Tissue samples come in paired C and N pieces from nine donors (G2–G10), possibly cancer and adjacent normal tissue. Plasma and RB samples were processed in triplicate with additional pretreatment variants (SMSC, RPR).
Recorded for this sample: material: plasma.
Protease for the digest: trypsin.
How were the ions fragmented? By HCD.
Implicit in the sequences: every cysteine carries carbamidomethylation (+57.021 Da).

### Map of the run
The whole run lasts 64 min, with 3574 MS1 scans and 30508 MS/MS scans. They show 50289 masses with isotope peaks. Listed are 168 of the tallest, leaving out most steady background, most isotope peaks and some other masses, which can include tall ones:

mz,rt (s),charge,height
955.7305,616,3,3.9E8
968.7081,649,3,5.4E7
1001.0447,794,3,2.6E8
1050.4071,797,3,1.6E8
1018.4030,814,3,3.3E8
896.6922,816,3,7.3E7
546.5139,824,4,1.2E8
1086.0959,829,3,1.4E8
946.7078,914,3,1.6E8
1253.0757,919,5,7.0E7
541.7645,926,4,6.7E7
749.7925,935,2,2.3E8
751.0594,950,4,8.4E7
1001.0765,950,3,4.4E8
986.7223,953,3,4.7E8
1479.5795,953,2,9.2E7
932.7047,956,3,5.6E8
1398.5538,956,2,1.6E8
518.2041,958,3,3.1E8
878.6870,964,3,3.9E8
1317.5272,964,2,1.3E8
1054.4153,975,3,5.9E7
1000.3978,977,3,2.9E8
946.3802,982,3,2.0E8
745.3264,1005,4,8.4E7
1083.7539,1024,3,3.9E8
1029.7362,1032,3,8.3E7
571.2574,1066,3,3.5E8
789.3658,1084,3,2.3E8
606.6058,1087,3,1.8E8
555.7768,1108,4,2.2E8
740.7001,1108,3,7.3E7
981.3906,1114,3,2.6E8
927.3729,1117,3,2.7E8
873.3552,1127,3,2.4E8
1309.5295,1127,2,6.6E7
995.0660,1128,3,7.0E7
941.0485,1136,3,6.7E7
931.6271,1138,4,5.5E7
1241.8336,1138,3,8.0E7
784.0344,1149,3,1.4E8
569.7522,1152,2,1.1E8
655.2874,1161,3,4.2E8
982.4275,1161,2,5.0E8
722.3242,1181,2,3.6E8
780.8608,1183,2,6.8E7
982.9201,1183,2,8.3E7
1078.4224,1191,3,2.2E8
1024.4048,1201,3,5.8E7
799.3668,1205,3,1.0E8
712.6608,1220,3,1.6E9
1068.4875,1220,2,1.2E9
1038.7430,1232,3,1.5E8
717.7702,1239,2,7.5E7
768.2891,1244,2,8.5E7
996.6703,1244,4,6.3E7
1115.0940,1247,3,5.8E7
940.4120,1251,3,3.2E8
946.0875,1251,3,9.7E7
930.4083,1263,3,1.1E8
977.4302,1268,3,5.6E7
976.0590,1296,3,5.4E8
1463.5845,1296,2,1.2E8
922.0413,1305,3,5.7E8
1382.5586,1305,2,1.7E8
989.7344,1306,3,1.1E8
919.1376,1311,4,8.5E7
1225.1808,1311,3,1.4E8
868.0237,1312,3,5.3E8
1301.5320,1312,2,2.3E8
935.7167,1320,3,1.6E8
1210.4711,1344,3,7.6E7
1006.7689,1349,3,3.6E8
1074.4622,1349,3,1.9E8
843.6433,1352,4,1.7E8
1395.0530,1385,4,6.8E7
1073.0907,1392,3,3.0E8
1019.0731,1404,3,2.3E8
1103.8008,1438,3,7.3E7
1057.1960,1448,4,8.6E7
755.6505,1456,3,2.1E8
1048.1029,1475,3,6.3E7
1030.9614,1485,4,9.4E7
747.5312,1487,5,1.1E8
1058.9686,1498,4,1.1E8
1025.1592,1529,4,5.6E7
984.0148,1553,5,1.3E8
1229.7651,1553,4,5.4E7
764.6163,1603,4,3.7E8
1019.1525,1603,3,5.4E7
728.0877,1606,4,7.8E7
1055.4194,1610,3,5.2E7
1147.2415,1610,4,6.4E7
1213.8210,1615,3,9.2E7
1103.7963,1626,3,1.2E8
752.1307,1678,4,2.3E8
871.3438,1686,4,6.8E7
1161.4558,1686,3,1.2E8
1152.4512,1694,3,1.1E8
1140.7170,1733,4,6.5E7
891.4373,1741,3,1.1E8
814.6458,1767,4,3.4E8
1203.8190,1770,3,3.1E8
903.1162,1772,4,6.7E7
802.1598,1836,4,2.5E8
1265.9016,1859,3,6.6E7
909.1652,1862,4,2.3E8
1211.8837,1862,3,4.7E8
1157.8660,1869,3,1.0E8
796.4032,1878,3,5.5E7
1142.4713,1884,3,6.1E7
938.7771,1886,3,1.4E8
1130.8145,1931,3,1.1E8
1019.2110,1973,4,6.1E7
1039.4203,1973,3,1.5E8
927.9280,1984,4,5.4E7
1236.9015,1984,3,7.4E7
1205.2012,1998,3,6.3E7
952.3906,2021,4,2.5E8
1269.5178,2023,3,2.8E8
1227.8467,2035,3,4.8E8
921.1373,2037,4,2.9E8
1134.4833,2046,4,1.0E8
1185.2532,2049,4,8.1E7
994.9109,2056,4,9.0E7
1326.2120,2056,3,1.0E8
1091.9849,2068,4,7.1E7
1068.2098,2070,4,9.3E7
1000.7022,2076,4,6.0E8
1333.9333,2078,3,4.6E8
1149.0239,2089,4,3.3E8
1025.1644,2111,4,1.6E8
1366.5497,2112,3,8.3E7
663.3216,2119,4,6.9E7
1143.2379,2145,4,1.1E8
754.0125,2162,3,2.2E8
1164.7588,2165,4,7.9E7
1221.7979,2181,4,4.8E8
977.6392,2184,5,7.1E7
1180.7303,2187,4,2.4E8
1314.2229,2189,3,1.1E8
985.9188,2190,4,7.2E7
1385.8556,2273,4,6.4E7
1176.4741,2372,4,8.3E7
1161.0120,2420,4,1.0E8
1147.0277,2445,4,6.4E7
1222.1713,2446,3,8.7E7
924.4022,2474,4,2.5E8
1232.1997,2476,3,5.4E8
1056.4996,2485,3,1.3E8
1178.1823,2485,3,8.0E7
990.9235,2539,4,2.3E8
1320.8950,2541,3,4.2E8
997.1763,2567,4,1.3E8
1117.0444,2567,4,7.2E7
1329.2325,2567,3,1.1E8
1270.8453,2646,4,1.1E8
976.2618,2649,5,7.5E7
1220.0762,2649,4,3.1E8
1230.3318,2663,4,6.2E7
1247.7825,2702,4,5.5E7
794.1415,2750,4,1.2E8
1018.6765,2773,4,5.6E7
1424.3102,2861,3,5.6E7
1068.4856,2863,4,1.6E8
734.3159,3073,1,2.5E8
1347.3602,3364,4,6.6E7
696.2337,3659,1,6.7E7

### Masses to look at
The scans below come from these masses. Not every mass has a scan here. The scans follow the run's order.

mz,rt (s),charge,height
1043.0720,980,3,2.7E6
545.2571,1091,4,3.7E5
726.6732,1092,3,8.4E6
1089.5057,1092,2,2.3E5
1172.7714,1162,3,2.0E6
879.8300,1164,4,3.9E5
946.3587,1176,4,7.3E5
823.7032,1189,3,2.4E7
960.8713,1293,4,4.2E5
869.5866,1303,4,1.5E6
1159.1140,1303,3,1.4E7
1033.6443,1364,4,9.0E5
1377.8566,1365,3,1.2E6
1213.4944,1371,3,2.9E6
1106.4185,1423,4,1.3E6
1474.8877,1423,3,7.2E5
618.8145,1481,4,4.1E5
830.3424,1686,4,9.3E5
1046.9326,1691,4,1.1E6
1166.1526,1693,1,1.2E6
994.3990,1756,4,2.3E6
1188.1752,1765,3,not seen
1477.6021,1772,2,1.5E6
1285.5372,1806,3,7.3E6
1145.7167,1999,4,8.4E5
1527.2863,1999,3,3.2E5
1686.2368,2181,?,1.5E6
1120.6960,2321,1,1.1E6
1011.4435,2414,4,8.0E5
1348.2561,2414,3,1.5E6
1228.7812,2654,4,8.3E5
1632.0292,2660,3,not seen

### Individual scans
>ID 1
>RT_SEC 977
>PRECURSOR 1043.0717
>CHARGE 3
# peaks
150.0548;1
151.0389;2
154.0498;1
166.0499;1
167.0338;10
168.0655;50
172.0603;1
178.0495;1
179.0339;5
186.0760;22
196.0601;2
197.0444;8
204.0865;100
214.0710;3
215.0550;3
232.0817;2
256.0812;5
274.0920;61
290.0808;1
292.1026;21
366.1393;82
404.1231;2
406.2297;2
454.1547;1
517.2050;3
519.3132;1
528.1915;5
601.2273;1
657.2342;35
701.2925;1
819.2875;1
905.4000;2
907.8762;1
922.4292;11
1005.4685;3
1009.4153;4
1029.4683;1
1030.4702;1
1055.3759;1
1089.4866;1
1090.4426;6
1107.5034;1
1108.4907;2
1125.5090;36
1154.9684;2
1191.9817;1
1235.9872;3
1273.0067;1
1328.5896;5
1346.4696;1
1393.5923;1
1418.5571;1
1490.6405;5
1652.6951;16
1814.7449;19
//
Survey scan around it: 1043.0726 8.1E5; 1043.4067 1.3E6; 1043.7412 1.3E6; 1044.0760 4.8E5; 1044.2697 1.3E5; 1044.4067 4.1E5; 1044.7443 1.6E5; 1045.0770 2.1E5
Assignments: {"204.09": "HexNAc", "366.14": "HexHexNAc", "274.09": "NeuAc-H2O", "168.07": "HexNAc-2H2O", "1125.51": "Y1", "657.23": "HexHexNAcNeuAc", "186.08": "HexNAc-H2O", "292.10": "NeuAc", "1814.74": "Y5", "1652.70": "Y4", "922.43": "Y0", "1490.64": "Y3", "1328.59": "Y2", "528.19": "Hex2HexNAc", "517.21": "b4", "406.23": "y4", "404.12": "b3", "290.08": "b2", "907.88": "Y5^2+", "519.31": "y5", "701.29": "b6-H2O", "601.23": "b5-NH3"}
Assignment: CEN(+2204.77)LTTGK, fairly confident, 90%

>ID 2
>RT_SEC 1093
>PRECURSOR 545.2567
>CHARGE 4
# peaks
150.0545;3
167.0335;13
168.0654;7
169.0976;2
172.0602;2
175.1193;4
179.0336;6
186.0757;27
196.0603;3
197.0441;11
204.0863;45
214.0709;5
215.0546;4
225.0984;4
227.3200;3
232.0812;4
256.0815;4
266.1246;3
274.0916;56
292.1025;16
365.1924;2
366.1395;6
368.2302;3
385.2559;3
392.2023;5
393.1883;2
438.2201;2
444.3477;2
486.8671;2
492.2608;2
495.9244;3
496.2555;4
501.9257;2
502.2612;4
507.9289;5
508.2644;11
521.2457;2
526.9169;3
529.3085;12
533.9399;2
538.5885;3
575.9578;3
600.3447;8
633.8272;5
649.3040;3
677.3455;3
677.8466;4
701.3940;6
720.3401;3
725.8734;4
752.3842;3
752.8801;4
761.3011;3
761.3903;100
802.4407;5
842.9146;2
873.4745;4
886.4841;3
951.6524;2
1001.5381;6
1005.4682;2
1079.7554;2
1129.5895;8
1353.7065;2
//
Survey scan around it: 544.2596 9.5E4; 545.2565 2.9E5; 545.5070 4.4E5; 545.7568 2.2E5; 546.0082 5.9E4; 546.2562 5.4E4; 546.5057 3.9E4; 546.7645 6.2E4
Assignments: {"761.39": "Y0^2+", "274.09": "NeuAc-H2O", "204.09": "HexNAc", "186.08": "HexNAc-H2O", "292.10": "NeuAc", "529.31": "y5", "1129.59": "y11", "600.34": "y6", "168.07": "HexNAc-2H2O", "1001.54": "y10", "366.14": "HexHexNAc", "701.39": "y7", "507.93": "Y0^3+", "802.44": "y8", "633.83": "y12^2+", "175.12": "y1", "677.85": "y13^2+ M+1", "225.10": "SH internal", "873.47": "y9", "725.87": "y14^2+", "720.34": "b7", "677.35": "y13^2+", "266.12": "HQ internal", "385.26": "y3", "368.23": "y3-NH3", "649.30": "b6", "169.10": "b2", "393.19": "b4", "521.25": "b5", "492.26": "y10-H2O^2+", "365.19": "a4"}
Assignment: APSHQQATTAGSPLR and O-linked sugar of composition HexNAc1Hex1NeuAc1 (+656.228 Da), position not fixed by the fragments, fairly confident, 90%

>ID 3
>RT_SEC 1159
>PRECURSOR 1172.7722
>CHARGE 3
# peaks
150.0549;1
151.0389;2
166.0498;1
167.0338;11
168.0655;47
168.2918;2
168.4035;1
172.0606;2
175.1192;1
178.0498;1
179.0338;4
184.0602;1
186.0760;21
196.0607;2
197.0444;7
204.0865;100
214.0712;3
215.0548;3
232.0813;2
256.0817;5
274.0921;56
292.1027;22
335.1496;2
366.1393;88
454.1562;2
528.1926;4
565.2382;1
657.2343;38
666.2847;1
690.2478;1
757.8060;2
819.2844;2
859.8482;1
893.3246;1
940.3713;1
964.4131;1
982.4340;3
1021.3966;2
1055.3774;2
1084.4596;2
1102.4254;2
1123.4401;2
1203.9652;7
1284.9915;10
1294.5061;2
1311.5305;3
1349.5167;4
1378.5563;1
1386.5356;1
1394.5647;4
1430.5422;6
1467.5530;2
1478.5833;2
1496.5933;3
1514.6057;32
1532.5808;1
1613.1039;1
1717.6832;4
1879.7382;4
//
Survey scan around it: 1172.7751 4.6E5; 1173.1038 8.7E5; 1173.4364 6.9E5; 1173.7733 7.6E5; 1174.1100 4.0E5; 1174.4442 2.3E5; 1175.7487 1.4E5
Assignments: {"204.09": "HexNAc", "366.14": "HexHexNAc", "274.09": "NeuAc-H2O", "168.07": "HexNAc-2H2O", "657.23": "HexHexNAcNeuAc", "1514.61": "Y1", "292.10": "NeuAc", "186.08": "HexNAc-H2O", "1717.68": "Y2", "528.19": "Hex2HexNAc", "1879.74": "Y3", "1311.53": "Y0", "335.15": "y2", "757.81": "Y1^2+", "1102.43": "Y5^2+", "1021.40": "Y4^2+", "565.24": "y4", "666.28": "y5", "175.12": "y1", "940.37": "Y3^2+"}
Assignment: EWDN(+2204.77)TTTECR, fairly confident, 90%

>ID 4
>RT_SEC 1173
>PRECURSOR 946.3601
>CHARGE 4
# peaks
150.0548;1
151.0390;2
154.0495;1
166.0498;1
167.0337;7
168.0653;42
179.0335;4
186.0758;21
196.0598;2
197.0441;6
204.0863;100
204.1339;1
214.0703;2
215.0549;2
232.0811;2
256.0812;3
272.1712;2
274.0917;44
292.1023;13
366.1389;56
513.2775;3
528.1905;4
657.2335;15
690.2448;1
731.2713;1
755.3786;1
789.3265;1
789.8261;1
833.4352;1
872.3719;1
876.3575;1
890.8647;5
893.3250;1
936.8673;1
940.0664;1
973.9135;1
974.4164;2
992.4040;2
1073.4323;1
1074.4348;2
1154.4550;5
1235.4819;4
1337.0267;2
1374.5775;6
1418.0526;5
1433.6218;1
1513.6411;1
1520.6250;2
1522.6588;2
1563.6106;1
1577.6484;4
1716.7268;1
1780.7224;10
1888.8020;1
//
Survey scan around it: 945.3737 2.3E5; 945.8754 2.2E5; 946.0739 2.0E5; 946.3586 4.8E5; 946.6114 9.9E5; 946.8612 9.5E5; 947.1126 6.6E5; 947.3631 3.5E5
Assignments: no assignments
Assignment: unassigned

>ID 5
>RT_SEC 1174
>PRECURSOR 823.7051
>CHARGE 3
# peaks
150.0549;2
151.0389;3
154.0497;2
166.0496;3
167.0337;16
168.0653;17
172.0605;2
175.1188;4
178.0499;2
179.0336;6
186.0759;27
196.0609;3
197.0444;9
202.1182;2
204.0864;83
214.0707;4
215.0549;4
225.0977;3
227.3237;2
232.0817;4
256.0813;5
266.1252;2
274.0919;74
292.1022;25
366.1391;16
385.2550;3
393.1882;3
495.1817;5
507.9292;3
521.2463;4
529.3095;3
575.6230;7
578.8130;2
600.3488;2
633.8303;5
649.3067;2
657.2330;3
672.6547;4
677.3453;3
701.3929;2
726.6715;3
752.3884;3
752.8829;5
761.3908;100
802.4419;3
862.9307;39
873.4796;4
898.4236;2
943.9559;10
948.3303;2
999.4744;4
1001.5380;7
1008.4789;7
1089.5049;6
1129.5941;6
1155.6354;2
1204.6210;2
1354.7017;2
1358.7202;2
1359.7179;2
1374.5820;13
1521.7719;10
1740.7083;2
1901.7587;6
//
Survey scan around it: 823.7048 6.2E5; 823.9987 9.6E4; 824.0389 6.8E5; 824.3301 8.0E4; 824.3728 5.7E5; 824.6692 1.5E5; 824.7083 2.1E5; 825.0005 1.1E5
Assignments: {"761.39": "Y0^2+", "204.09": "HexNAc", "274.09": "NeuAc-H2O", "862.93": "Y1^2+", "186.08": "HexNAc-H2O", "292.10": "NeuAc", "168.07": "HexNAc-2H2O", "366.14": "HexHexNAc", "1521.77": "Y0", "1001.54": "y10", "575.62": "Y1^3+", "1129.59": "y11", "633.83": "y12^2+", "873.48": "y9", "521.25": "b5", "175.12": "y1", "657.23": "HexHexNAcNeuAc", "393.19": "b4", "802.44": "y8", "225.10": "SH internal", "507.93": "Y0^3+", "385.26": "y3", "677.35": "y13^2+", "529.31": "y5", "266.13": "HQ internal", "701.39": "y7", "600.35": "y6", "649.31": "b6"}
Assignment: APSHQQATTAGSPLR with O-linked sugar of composition HexNAc1Hex1NeuAc2 (+947.323 Da) (unlocalised), fairly confident, 90%

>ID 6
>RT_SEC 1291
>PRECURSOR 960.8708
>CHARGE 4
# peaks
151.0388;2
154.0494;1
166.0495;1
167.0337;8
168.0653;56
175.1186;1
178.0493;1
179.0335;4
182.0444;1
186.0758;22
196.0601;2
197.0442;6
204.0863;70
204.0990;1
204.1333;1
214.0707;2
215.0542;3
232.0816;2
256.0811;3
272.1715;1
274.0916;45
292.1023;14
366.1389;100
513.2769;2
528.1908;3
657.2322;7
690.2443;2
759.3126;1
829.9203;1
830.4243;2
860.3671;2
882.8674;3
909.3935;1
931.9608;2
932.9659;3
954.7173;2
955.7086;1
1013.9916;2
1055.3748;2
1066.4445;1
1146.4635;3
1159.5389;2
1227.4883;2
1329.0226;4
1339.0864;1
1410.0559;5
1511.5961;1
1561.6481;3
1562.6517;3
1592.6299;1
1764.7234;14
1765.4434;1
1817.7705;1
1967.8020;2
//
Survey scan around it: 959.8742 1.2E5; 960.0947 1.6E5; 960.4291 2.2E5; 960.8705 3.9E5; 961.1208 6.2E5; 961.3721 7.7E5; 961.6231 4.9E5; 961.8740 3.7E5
Assignments: {"366.14": "HexHexNAc", "204.09": "HexNAc", "168.07": "HexNAc-2H2O", "274.09": "NeuAc-H2O", "186.08": "HexNAc-H2O", "1764.72": "Y1", "292.10": "NeuAc", "657.23": "HexHexNAcNeuAc", "1562.65": "Y0 M+1", "1561.65": "Y0", "528.19": "Hex2HexNAc", "1146.46": "Y4^2+", "882.87": "Y1^2+", "1967.80": "Y2", "1227.49": "b10", "860.37": "y7", "759.31": "y6", "204.13": "y2"}
Assignment: ISEEN(+2278.81)ETTCYMGK, fairly confident, 90%

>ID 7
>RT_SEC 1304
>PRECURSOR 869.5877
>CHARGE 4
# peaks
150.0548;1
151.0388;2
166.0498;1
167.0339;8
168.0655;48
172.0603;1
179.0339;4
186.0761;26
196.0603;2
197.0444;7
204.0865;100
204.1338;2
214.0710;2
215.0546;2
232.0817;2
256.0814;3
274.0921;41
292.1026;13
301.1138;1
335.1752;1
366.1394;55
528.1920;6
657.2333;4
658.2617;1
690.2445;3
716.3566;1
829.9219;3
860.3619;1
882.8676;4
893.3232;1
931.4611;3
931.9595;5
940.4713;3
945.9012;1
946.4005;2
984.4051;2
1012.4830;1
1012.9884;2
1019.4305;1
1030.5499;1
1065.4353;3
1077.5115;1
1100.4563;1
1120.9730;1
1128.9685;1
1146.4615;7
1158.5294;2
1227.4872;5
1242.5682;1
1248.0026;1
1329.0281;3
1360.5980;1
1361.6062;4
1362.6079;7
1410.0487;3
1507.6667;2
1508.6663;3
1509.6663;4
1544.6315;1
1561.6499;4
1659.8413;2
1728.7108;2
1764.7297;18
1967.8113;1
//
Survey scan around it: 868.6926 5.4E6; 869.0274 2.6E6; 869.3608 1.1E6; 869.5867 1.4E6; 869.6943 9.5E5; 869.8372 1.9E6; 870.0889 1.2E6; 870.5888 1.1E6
Assignments: {"204.09": "HexNAc", "366.14": "HexHexNAc", "168.07": "HexNAc-2H2O", "274.09": "NeuAc-H2O", "186.08": "HexNAc-H2O", "1764.73": "Y1", "292.10": "NeuAc", "1146.46": "Y4^2+", "528.19": "Hex2HexNAc", "1227.49": "b10", "882.87": "Y1^2+", "1561.65": "Y0", "657.23": "HexHexNAcNeuAc", "1065.44": "Y3^2+", "984.41": "Y2^2+", "204.13": "y2", "335.18": "y3", "658.26": "y5", "860.36": "y7", "1967.81": "Y2"}
Assignment: ISEEN(+1913.68)ETTCYMGK, fairly confident, 90%

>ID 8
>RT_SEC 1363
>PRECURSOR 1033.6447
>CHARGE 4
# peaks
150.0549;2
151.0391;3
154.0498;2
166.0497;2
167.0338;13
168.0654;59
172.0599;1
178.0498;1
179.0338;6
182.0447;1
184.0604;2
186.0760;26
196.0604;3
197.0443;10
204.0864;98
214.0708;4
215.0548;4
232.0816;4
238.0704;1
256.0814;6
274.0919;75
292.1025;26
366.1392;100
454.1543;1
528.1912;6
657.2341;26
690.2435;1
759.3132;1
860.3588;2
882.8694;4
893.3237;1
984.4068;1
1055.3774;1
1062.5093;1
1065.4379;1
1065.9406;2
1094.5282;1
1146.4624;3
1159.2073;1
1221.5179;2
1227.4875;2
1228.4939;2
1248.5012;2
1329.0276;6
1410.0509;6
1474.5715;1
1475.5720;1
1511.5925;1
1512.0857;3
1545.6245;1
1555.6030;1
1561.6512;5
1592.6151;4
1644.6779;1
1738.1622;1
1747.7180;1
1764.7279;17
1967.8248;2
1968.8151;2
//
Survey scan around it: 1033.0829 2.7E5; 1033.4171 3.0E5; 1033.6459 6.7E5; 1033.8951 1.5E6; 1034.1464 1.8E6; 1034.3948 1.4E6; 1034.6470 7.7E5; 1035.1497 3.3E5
Assignments: {"366.14": "HexHexNAc", "204.09": "HexNAc", "274.09": "NeuAc-H2O", "168.07": "HexNAc-2H2O", "657.23": "HexHexNAcNeuAc", "186.08": "HexNAc-H2O", "292.10": "NeuAc", "1764.73": "Y1", "528.19": "Hex2HexNAc", "1561.65": "Y0", "882.87": "Y1^2+", "1146.46": "Y4^2+", "1968.82": "Y2 M+1", "1065.94": "Y3^2+ M+1", "1228.49": "b10 M+1", "860.36": "y7", "1967.82": "Y2", "1227.49": "b10", "759.31": "y6", "984.41": "Y2^2+", "1065.44": "Y3^2+"}
Assignment: ISEEN(+2569.90)ETTCYMGK, fairly confident, 90%

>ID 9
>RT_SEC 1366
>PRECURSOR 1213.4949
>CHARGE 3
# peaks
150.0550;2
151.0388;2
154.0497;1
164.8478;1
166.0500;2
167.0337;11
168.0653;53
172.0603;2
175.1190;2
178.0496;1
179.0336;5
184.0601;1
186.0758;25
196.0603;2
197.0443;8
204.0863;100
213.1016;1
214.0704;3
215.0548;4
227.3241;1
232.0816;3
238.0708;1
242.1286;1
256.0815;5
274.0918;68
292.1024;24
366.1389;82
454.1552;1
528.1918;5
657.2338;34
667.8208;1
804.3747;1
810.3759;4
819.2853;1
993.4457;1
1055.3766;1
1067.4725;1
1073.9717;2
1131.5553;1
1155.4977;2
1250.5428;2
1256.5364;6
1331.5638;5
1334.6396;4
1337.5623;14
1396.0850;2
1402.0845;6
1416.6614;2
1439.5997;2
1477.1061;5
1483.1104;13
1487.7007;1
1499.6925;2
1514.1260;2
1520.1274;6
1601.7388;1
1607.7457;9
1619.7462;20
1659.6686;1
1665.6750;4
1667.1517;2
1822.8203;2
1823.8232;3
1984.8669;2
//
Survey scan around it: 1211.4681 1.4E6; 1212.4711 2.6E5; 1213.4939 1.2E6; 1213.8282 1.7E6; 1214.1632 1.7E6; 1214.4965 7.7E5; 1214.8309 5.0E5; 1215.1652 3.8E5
Assignments: no assignments
Assignment: no reliable match

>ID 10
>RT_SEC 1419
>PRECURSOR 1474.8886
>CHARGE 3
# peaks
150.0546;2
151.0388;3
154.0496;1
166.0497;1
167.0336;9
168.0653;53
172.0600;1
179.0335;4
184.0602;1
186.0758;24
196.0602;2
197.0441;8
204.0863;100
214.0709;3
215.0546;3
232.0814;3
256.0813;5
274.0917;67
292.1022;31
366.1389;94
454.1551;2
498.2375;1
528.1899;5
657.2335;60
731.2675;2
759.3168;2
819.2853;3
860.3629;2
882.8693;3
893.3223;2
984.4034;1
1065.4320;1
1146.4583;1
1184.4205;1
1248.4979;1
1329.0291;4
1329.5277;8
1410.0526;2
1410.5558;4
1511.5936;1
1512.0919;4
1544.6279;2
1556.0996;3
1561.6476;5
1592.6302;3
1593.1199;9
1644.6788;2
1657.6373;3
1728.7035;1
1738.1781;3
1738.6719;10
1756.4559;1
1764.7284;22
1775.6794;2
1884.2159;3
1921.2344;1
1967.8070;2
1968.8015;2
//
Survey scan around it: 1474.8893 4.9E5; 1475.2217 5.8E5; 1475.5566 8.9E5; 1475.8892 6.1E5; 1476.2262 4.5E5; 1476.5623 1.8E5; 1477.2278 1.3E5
Assignments: {"204.09": "HexNAc", "366.14": "HexHexNAc", "274.09": "NeuAc-H2O", "657.23": "HexHexNAcNeuAc", "168.07": "HexNAc-2H2O", "292.10": "NeuAc", "186.08": "HexNAc-H2O", "1764.73": "Y1", "1561.65": "Y0", "528.19": "Hex2HexNAc", "882.87": "Y1^2+", "1968.80": "Y2 M+1", "759.32": "y6", "860.36": "y7", "1967.81": "Y2", "984.40": "Y2^2+", "1146.46": "Y4^2+", "498.24": "y4", "1065.43": "Y3^2+"}
Assignment: ISEEN(+2861.00)ETTCYMGK, fairly confident, 90%

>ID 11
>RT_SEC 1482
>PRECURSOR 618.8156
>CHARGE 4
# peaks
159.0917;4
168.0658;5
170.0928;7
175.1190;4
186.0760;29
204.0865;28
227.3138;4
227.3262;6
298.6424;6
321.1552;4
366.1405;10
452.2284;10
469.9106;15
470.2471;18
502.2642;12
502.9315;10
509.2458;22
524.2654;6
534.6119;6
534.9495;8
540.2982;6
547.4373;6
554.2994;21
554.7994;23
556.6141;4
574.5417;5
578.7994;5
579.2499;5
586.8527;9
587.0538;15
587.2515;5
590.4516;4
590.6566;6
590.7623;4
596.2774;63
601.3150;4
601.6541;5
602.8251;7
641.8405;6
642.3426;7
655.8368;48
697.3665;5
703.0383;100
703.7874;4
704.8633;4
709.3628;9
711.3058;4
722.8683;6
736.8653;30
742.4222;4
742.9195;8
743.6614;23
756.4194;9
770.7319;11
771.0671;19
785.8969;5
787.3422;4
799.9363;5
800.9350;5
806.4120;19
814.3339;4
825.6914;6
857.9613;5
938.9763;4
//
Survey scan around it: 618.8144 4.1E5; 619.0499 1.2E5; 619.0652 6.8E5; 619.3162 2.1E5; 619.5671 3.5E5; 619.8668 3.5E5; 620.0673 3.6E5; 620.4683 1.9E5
Assignments: {"703.04": "Y0^3+", "596.28": "y6", "186.08": "HexNAc-H2O", "204.09": "HexNAc", "554.80": "b10^2+ M+1", "509.25": "y5", "554.30": "b10^2+", "771.07": "Y1^3+ M+1", "806.41": "y8", "770.73": "Y1^3+", "366.14": "HexHexNAc", "452.23": "y4", "709.36": "y7", "756.42": "b14^2+", "642.34": "b12-H2O^2+", "602.83": "b11^2+", "298.64": "y6^2+", "168.07": "HexNAc-2H2O", "579.25": "y6-NH3", "799.94": "b15^2+", "321.16": "y2-NH3", "175.12": "y1"}
Assignment: REEAPSLRPAPPPISGGGYR, carrying O-linked sugar of composition HexNAc1Hex1 (+365.132 Da) at an undetermined site, fairly confident, 90%

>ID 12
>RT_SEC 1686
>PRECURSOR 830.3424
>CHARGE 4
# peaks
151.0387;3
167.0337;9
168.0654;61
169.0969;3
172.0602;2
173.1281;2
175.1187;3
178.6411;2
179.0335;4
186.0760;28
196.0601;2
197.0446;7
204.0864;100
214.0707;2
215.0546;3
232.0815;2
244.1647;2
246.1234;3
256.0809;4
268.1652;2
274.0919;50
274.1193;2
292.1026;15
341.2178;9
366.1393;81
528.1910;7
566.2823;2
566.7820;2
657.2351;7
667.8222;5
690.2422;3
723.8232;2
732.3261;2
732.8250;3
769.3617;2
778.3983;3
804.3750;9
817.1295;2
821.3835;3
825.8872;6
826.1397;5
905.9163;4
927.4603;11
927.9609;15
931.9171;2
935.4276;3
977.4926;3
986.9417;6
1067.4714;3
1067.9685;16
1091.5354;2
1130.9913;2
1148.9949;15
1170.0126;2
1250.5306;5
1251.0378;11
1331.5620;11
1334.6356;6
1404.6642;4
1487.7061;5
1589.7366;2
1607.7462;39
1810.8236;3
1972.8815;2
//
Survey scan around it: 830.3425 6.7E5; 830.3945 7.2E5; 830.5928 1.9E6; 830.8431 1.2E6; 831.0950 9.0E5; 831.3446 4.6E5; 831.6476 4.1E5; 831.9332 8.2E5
Assignments: no assignments
Assignment: not identified

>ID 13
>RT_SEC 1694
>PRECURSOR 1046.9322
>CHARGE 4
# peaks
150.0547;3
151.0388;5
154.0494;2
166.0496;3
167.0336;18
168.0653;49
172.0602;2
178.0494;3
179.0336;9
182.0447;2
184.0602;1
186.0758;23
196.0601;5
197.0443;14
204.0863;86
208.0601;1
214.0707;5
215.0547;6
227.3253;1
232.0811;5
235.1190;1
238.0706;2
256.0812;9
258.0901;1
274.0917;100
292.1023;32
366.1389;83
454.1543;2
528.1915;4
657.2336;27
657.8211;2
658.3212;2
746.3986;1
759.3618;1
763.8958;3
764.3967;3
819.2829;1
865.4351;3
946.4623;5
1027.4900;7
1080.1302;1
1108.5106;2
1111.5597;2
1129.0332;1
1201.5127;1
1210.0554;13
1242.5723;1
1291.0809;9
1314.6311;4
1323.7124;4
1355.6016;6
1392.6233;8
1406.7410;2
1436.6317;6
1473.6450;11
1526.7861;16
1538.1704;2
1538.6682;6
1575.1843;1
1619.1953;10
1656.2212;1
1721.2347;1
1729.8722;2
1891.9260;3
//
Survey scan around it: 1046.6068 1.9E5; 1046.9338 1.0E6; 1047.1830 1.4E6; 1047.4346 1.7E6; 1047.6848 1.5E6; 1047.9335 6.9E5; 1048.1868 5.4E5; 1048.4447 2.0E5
Assignments: no assignments
Assignment: unassigned

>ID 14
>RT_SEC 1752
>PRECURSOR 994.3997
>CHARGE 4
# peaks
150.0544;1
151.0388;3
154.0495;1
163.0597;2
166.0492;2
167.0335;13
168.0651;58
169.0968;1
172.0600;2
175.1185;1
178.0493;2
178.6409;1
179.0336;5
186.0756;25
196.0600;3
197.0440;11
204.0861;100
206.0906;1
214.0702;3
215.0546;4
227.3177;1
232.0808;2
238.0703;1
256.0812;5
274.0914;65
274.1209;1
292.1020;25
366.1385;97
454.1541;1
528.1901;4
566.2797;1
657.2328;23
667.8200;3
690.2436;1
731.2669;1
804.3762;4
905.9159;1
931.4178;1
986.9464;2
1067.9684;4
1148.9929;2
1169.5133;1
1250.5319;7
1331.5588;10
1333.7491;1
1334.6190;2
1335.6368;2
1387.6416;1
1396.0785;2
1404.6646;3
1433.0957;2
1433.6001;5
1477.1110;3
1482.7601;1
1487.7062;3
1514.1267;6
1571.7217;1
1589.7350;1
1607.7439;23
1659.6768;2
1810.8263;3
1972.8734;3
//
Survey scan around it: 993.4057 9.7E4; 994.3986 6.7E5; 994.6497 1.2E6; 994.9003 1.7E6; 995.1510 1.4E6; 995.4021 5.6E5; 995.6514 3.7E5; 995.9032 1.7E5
Assignments: no assignments
Assignment: unassigned

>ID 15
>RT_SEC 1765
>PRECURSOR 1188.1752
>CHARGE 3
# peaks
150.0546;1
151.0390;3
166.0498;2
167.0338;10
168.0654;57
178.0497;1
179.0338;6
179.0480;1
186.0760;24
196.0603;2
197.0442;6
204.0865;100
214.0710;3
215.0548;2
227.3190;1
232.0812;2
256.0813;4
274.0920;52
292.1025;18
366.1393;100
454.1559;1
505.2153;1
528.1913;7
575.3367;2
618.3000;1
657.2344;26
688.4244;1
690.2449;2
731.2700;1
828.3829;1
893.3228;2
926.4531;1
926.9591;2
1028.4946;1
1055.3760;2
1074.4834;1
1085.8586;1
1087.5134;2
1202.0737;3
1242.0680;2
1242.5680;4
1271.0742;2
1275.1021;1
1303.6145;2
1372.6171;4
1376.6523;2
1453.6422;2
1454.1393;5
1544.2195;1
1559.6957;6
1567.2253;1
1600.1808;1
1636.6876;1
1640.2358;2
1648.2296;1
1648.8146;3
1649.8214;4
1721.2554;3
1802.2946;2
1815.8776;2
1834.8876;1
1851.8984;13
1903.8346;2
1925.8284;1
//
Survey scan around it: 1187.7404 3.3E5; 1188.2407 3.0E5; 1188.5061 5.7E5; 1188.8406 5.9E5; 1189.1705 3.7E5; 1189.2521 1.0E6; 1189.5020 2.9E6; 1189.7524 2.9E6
Assignments: no assignments
Assignment: unidentified

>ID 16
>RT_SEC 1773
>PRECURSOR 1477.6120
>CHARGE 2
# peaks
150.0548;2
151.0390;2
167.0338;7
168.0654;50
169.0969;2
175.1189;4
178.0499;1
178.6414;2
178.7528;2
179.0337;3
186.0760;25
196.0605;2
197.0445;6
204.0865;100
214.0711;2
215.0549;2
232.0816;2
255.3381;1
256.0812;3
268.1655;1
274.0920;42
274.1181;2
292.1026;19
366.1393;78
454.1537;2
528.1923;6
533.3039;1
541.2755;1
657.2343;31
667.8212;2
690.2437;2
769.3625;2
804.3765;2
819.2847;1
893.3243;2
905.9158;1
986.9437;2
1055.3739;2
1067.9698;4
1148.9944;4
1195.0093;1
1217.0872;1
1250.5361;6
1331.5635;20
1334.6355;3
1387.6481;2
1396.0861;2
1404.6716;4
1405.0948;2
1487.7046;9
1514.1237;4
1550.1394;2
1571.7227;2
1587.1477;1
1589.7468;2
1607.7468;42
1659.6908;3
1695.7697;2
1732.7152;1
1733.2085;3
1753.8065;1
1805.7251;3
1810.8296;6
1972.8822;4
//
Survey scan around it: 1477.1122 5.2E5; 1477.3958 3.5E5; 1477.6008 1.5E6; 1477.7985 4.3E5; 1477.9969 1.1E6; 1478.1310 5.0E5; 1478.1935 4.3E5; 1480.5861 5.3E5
Assignments: {"204.09": "HexNAc", "366.14": "HexHexNAc", "168.07": "HexNAc-2H2O", "1607.75": "Y1", "186.08": "HexNAc-H2O", "1810.83": "Y2", "528.19": "Hex2HexNAc", "1067.97": "Y4^2+", "1404.67": "Y0", "175.12": "y1", "1972.88": "Y3", "1148.99": "Y5^2+", "986.94": "Y3^2+", "274.12": "b2", "804.38": "Y1^2+", "169.10": "PA internal", "1753.81": "Y1+Fuc", "268.17": "PAV internal", "533.30": "y5", "905.92": "Y2^2+", "541.28": "b5"}
Assignment: SWPAVGNCSSALR, glycosylated (about 1550 Da of glycan, composition uncertain), fairly confident, 90%

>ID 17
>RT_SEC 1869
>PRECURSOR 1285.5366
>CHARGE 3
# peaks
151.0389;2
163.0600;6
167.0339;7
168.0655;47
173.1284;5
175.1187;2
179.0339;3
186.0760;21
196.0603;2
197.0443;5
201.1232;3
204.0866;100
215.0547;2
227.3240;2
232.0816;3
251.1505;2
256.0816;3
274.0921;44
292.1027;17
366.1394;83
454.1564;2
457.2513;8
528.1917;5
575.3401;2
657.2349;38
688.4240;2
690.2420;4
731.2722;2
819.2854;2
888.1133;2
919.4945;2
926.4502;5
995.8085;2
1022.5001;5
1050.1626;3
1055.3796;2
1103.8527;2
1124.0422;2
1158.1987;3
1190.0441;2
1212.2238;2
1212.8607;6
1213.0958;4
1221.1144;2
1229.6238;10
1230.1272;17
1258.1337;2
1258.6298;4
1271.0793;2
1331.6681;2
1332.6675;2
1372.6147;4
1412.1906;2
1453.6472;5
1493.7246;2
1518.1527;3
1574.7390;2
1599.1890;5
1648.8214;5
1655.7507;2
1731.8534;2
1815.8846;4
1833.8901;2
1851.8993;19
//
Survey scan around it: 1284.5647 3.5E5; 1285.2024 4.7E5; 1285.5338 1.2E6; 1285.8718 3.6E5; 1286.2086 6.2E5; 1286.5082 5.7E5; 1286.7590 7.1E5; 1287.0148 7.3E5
Assignments: {"204.09": "HexNAc", "366.14": "HexHexNAc", "168.07": "HexNAc-2H2O", "274.09": "NeuAc-H2O", "657.23": "HexHexNAcNeuAc", "186.08": "HexNAc-H2O", "1851.90": "Y1", "292.10": "NeuAc", "1648.82": "Y0", "528.19": "Hex2HexNAc", "173.13": "VT-CO internal", "926.45": "Y1^2+", "201.12": "VT internal", "1332.67": "y11", "1271.08": "Y5^2+", "1190.04": "Y4^2+", "688.42": "y6", "575.34": "y5"}
Assignment: N(+2204.77)TTCQDLQIEVTVK selected as M+1, fairly confident, 90%

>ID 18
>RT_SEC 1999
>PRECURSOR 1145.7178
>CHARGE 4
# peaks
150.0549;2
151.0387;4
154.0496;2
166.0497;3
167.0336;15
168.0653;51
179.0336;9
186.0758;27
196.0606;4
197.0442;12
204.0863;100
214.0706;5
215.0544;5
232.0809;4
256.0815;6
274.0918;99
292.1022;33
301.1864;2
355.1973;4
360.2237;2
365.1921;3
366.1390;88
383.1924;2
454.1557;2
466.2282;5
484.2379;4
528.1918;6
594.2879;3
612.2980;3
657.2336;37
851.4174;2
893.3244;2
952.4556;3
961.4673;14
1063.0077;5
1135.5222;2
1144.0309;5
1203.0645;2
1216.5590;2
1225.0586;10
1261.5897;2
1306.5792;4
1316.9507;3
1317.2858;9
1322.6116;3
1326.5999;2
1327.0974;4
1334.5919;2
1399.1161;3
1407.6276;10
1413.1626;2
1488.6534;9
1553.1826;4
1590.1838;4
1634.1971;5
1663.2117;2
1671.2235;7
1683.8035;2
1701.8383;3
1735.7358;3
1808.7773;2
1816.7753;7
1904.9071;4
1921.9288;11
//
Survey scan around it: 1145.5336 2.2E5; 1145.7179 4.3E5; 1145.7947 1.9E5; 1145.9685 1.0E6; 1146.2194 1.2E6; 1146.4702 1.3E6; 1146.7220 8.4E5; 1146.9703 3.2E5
Assignments: {"204.09": "HexNAc", "274.09": "NeuAc-H2O", "366.14": "HexHexNAc", "168.07": "HexNAc-2H2O", "657.23": "HexHexNAcNeuAc", "292.10": "NeuAc", "186.08": "HexNAc-H2O", "961.47": "y9", "1921.93": "Y1", "1225.06": "Y4^2+", "528.19": "Hex2HexNAc", "1144.03": "Y3^2+", "1063.01": "Y2^2+", "365.19": "b3", "360.22": "y3"}
Assignment: QVHFFVN(+2861.00)ASDVDNVK, fairly confident, 90%

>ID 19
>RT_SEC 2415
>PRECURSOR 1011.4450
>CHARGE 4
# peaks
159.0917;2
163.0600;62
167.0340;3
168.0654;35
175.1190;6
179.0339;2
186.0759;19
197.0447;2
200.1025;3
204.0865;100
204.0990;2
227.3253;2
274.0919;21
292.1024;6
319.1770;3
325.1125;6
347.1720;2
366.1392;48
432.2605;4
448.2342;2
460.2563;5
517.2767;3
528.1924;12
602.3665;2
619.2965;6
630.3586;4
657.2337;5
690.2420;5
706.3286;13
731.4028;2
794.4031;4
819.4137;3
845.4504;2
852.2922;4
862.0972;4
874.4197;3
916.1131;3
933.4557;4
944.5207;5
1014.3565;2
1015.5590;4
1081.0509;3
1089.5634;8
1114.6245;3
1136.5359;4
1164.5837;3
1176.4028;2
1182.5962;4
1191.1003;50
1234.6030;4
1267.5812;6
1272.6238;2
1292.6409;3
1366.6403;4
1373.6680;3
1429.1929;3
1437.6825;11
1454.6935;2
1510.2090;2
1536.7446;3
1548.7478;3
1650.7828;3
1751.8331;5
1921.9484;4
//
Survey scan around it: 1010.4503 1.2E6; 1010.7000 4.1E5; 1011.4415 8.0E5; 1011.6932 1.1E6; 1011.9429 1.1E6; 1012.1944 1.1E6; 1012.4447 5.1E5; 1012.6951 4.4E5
Assignments: {"204.09": "HexNAc", "1191.10": "Y1^2+", "366.14": "HexHexNAc", "168.07": "HexNAc-2H2O", "186.08": "HexNAc-H2O", "706.33": "y6", "528.19": "Hex2HexNAc", "1089.56": "Y0^2+", "619.30": "y5", "175.12": "y1", "944.52": "b10", "460.26": "b5", "1234.60": "y11", "630.36": "b7", "862.10": "Y2^3+", "1015.56": "b11", "933.46": "y8", "432.26": "a5", "794.40": "Y1^3+", "1292.64": "Y2^2+", "1548.75": "y14", "1373.67": "Y3^2+", "916.11": "Y3^3+", "517.28": "b6", "1114.62": "b12", "319.18": "a4", "819.41": "y7", "200.10": "b3", "347.17": "b4", "448.23": "y3", "845.45": "b9", "1454.69": "Y4^2+", "731.40": "b8", "602.37": "a7"}
Assignment: AGAFLGLTNVAVMNLSGNCLR with an N-glycan of about 1865 Da, composition not settled, fairly confident, 90%

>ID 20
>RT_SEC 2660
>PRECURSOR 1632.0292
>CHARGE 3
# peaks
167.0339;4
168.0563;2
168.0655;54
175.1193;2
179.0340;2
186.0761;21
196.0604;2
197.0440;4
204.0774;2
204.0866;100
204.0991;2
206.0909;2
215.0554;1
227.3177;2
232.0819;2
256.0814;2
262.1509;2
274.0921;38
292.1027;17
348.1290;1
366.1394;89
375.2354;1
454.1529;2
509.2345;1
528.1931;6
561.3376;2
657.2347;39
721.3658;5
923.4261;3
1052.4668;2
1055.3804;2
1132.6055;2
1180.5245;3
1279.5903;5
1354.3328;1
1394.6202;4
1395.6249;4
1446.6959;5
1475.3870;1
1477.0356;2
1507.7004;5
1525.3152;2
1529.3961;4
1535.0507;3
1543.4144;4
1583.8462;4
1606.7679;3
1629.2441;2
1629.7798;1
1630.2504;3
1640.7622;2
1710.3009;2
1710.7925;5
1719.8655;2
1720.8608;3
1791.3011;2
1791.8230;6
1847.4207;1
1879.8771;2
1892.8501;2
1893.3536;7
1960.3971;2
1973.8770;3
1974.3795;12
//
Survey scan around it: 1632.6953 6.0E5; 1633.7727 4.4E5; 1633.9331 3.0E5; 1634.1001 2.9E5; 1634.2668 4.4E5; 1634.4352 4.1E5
Assignments: {"204.09": "HexNAc", "366.14": "HexHexNAc", "168.07": "HexNAc-2H2O", "657.23": "HexHexNAcNeuAc", "274.09": "NeuAc-H2O", "186.08": "HexNAc-H2O", "292.10": "NeuAc", "528.19": "Hex2HexNAc", "1279.59": "y11", "1710.79": "Y4^2+ M+1", "1507.70": "y13", "721.37": "y6", "1446.70": "Y1^2+", "1395.62": "y12 M+1", "1394.62": "y12", "1180.52": "y10", "1606.77": "y14", "923.43": "y8", "1720.86": "y15 M+1", "1791.30": "Y5^2+", "175.12": "y1", "1719.87": "y15", "1710.30": "Y4^2+", "262.15": "y2", "1052.47": "y9", "561.34": "y5", "375.24": "y3"}
Assignment: VEN(+2204.77)TTVYYLVLDVQESDCSVLSR, fairly confident, 90%

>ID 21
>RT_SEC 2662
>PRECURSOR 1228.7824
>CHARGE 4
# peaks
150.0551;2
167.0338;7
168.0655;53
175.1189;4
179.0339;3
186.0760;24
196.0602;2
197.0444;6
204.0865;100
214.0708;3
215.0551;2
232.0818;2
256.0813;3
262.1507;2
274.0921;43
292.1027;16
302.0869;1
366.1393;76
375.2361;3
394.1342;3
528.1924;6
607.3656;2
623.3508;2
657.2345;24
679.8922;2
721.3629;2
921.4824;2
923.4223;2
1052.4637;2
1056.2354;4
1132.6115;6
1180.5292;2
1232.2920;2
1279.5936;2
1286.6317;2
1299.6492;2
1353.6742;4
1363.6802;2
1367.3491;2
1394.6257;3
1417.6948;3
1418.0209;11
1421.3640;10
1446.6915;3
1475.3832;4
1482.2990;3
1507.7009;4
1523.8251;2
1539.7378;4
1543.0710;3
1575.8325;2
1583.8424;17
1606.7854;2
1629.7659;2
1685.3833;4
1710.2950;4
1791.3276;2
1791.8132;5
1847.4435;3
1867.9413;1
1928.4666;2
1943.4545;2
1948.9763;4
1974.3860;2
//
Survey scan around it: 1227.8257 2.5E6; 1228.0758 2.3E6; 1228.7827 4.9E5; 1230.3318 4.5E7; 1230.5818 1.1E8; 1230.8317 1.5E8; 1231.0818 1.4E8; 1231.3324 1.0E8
Assignments: {"204.09": "HexNAc", "366.14": "HexHexNAc", "168.07": "HexNAc-2H2O", "186.08": "HexNAc-H2O", "528.19": "Hex2HexNAc", "175.12": "y1", "1507.70": "y13", "1710.30": "Y4^2+", "1446.69": "Y1^2+", "1394.63": "y12", "375.24": "y3", "923.42": "y8", "1286.63": "y22-H2O^2+", "262.15": "y2", "1180.53": "y10", "1606.79": "y14", "1279.59": "y11", "1791.33": "Y5^2+", "1052.46": "y9", "721.36": "y6"}
Assignment: VENTTVYYLVLDVQESDCSVLSR plus an N-glycan near 2223 Da; its composition is open, fairly confident, 90%

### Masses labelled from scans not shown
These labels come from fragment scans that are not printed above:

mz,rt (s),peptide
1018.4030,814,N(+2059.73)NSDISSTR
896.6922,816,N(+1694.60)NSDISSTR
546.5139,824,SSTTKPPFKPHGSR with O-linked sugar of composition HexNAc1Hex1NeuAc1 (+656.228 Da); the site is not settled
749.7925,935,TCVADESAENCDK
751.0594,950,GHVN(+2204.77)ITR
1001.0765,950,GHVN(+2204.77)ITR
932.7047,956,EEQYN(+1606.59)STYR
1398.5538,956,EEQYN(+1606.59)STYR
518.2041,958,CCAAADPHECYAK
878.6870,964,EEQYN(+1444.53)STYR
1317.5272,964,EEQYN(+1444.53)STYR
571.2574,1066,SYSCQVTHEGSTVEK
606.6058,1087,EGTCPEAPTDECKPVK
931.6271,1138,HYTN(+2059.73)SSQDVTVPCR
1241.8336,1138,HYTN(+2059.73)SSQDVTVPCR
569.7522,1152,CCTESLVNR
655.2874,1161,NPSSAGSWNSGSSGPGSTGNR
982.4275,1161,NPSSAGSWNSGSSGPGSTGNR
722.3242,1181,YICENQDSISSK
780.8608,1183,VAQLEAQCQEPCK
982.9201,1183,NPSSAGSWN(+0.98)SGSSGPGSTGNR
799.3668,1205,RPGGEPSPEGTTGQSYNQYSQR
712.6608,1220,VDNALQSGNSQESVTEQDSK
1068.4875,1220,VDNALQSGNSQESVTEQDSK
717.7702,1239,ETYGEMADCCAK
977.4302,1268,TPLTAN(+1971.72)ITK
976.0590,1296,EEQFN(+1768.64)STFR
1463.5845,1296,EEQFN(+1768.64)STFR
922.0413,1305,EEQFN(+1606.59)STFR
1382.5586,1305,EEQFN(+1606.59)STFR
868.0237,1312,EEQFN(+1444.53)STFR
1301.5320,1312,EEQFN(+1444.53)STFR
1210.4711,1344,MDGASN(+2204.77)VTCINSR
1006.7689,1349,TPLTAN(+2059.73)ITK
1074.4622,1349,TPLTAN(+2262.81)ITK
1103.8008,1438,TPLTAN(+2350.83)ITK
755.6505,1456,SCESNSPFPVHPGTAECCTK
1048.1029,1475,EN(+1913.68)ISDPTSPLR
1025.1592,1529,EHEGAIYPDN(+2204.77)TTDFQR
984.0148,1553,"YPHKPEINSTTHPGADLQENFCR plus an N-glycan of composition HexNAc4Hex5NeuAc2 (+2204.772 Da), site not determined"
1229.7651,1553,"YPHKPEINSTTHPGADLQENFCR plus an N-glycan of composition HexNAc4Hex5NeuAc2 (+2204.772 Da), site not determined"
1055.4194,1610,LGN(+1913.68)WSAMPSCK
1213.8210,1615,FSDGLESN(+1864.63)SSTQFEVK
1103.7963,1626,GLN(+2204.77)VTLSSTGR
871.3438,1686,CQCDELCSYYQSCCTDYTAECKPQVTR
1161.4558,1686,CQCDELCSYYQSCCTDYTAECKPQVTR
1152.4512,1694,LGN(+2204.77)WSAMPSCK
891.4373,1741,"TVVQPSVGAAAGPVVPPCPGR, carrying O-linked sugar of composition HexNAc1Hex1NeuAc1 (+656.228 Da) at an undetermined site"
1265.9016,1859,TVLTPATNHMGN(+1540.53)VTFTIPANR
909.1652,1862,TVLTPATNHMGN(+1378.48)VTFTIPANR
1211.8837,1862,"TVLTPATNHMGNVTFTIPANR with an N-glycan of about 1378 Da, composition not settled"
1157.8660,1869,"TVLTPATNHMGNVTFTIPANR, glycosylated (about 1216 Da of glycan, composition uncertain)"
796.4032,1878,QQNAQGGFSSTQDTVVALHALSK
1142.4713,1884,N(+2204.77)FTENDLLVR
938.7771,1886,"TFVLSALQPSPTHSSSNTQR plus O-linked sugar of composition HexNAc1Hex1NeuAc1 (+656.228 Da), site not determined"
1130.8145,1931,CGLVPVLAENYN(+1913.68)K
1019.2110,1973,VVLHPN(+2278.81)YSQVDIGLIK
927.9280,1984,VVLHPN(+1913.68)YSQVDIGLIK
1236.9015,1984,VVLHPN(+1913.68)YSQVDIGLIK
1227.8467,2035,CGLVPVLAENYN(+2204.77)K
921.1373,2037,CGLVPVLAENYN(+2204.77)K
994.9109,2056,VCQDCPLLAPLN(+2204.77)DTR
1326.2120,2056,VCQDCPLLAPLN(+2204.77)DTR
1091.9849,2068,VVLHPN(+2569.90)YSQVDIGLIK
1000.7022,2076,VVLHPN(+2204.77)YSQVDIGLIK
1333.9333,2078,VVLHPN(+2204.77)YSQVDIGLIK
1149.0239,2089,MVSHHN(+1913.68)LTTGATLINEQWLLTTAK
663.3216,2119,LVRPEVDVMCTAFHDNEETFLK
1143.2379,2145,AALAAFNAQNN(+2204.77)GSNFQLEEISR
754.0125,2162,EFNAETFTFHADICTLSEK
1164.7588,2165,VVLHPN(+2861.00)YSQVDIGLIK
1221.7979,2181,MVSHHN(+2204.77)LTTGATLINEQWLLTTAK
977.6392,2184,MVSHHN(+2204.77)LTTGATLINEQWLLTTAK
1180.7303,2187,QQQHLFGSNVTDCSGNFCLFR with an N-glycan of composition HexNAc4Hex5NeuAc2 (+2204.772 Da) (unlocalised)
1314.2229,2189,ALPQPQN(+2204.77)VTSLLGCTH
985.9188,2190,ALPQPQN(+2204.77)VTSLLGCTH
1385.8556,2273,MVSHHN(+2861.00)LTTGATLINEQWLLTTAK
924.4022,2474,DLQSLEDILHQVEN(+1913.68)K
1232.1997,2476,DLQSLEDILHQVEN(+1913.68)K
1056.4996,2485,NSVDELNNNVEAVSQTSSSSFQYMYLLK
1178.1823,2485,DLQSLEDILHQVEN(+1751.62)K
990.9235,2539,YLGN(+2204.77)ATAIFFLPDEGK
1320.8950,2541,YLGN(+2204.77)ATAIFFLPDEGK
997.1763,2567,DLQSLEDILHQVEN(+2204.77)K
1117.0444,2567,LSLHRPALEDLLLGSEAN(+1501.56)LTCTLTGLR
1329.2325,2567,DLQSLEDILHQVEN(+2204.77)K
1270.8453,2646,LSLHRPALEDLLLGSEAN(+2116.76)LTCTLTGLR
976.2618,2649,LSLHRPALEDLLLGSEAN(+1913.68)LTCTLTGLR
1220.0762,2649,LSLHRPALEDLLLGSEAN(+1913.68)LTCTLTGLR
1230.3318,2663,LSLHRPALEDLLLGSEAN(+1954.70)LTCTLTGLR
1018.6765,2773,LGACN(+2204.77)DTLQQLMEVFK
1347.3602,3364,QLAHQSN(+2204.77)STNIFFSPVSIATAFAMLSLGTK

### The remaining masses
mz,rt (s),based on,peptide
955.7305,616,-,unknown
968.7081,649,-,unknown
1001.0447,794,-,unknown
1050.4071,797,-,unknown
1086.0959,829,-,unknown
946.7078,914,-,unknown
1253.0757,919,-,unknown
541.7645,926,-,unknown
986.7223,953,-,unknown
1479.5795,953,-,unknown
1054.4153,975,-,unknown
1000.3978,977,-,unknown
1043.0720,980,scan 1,CEN(+2204.77)LTTGK
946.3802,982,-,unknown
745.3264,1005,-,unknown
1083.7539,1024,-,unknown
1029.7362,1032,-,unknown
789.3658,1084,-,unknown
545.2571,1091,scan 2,APSHQQATTAGSPLR with O-linked sugar of composition HexNAc1Hex1NeuAc1 (+656.228 Da) (unlocalised)
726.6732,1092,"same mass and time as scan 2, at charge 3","APSHQQATTAGSPLR, carrying O-linked sugar of composition HexNAc1Hex1NeuAc1 (+656.228 Da) at an undetermined site"
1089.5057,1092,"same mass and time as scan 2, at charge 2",APSHQQATTAGSPLR with O-linked sugar of composition HexNAc1Hex1NeuAc1 (+656.228 Da) (unlocalised)
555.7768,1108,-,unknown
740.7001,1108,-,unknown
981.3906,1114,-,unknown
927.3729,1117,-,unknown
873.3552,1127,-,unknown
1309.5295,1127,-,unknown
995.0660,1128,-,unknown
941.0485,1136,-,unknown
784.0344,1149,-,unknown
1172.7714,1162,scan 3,EWDN(+2204.77)TTTECR
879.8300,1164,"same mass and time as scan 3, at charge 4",EWDN(+2204.77)TTTECR
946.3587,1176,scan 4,unknown
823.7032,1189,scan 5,"APSHQQATTAGSPLR, carrying O-linked sugar of composition HexNAc1Hex1NeuAc2 (+947.323 Da) at an undetermined site"
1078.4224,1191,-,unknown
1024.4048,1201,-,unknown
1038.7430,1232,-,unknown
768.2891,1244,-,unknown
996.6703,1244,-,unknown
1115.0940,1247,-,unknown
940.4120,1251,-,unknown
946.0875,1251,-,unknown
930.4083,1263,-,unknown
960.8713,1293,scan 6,ISEEN(+2278.81)ETTCYMGK
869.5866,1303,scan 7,ISEEN(+1913.68)ETTCYMGK
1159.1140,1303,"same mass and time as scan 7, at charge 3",ISEEN(+1913.68)ETTCYMGK
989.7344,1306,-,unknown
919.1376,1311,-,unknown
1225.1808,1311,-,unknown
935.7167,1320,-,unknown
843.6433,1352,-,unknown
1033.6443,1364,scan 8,ISEEN(+2569.90)ETTCYMGK
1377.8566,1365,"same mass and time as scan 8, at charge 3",ISEEN(+2569.90)ETTCYMGK
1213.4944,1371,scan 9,unknown
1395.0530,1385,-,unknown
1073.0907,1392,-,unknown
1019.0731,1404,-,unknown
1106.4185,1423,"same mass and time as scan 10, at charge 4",ISEEN(+2861.00)ETTCYMGK
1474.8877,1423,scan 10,ISEEN(+2861.00)ETTCYMGK
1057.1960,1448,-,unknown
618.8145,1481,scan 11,"REEAPSLRPAPPPISGGGYR, carrying O-linked sugar of composition HexNAc1Hex1 (+365.132 Da) at an undetermined site"
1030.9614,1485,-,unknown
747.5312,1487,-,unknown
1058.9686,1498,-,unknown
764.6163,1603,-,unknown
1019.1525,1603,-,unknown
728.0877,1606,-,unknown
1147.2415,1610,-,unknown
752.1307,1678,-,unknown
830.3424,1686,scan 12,unknown
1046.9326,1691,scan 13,unknown
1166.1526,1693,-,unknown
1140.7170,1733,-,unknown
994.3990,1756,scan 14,unknown
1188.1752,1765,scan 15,unknown
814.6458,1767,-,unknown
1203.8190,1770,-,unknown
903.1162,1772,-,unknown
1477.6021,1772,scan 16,SWPAVGNCSSALR carrying about 1550 Da of N-glycan of unsettled composition
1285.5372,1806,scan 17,N(+2204.77)TTCQDLQIEVTVK selected as M+1
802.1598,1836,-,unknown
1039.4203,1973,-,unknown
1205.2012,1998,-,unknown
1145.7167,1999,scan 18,QVHFFVN(+2861.00)ASDVDNVK
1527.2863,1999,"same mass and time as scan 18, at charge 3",QVHFFVN(+2861.00)ASDVDNVK
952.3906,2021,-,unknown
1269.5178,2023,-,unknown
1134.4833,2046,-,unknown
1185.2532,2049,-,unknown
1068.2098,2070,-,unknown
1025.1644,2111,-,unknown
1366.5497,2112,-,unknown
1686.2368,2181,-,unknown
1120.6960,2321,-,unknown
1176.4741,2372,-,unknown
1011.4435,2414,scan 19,"AGAFLGLTNVAVMNLSGNCLR, glycosylated (about 1865 Da of glycan, composition uncertain)"
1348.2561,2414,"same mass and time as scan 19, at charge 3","AGAFLGLTNVAVMNLSGNCLR with an N-glycan of about 1865 Da, composition not settled"
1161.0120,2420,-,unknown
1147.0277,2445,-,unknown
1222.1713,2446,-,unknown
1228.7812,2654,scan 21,VENTTVYYLVLDVQESDCSVLSR carrying about 2223 Da of N-glycan of unsettled composition
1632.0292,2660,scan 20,VEN(+2204.77)TTVYYLVLDVQESDCSVLSR
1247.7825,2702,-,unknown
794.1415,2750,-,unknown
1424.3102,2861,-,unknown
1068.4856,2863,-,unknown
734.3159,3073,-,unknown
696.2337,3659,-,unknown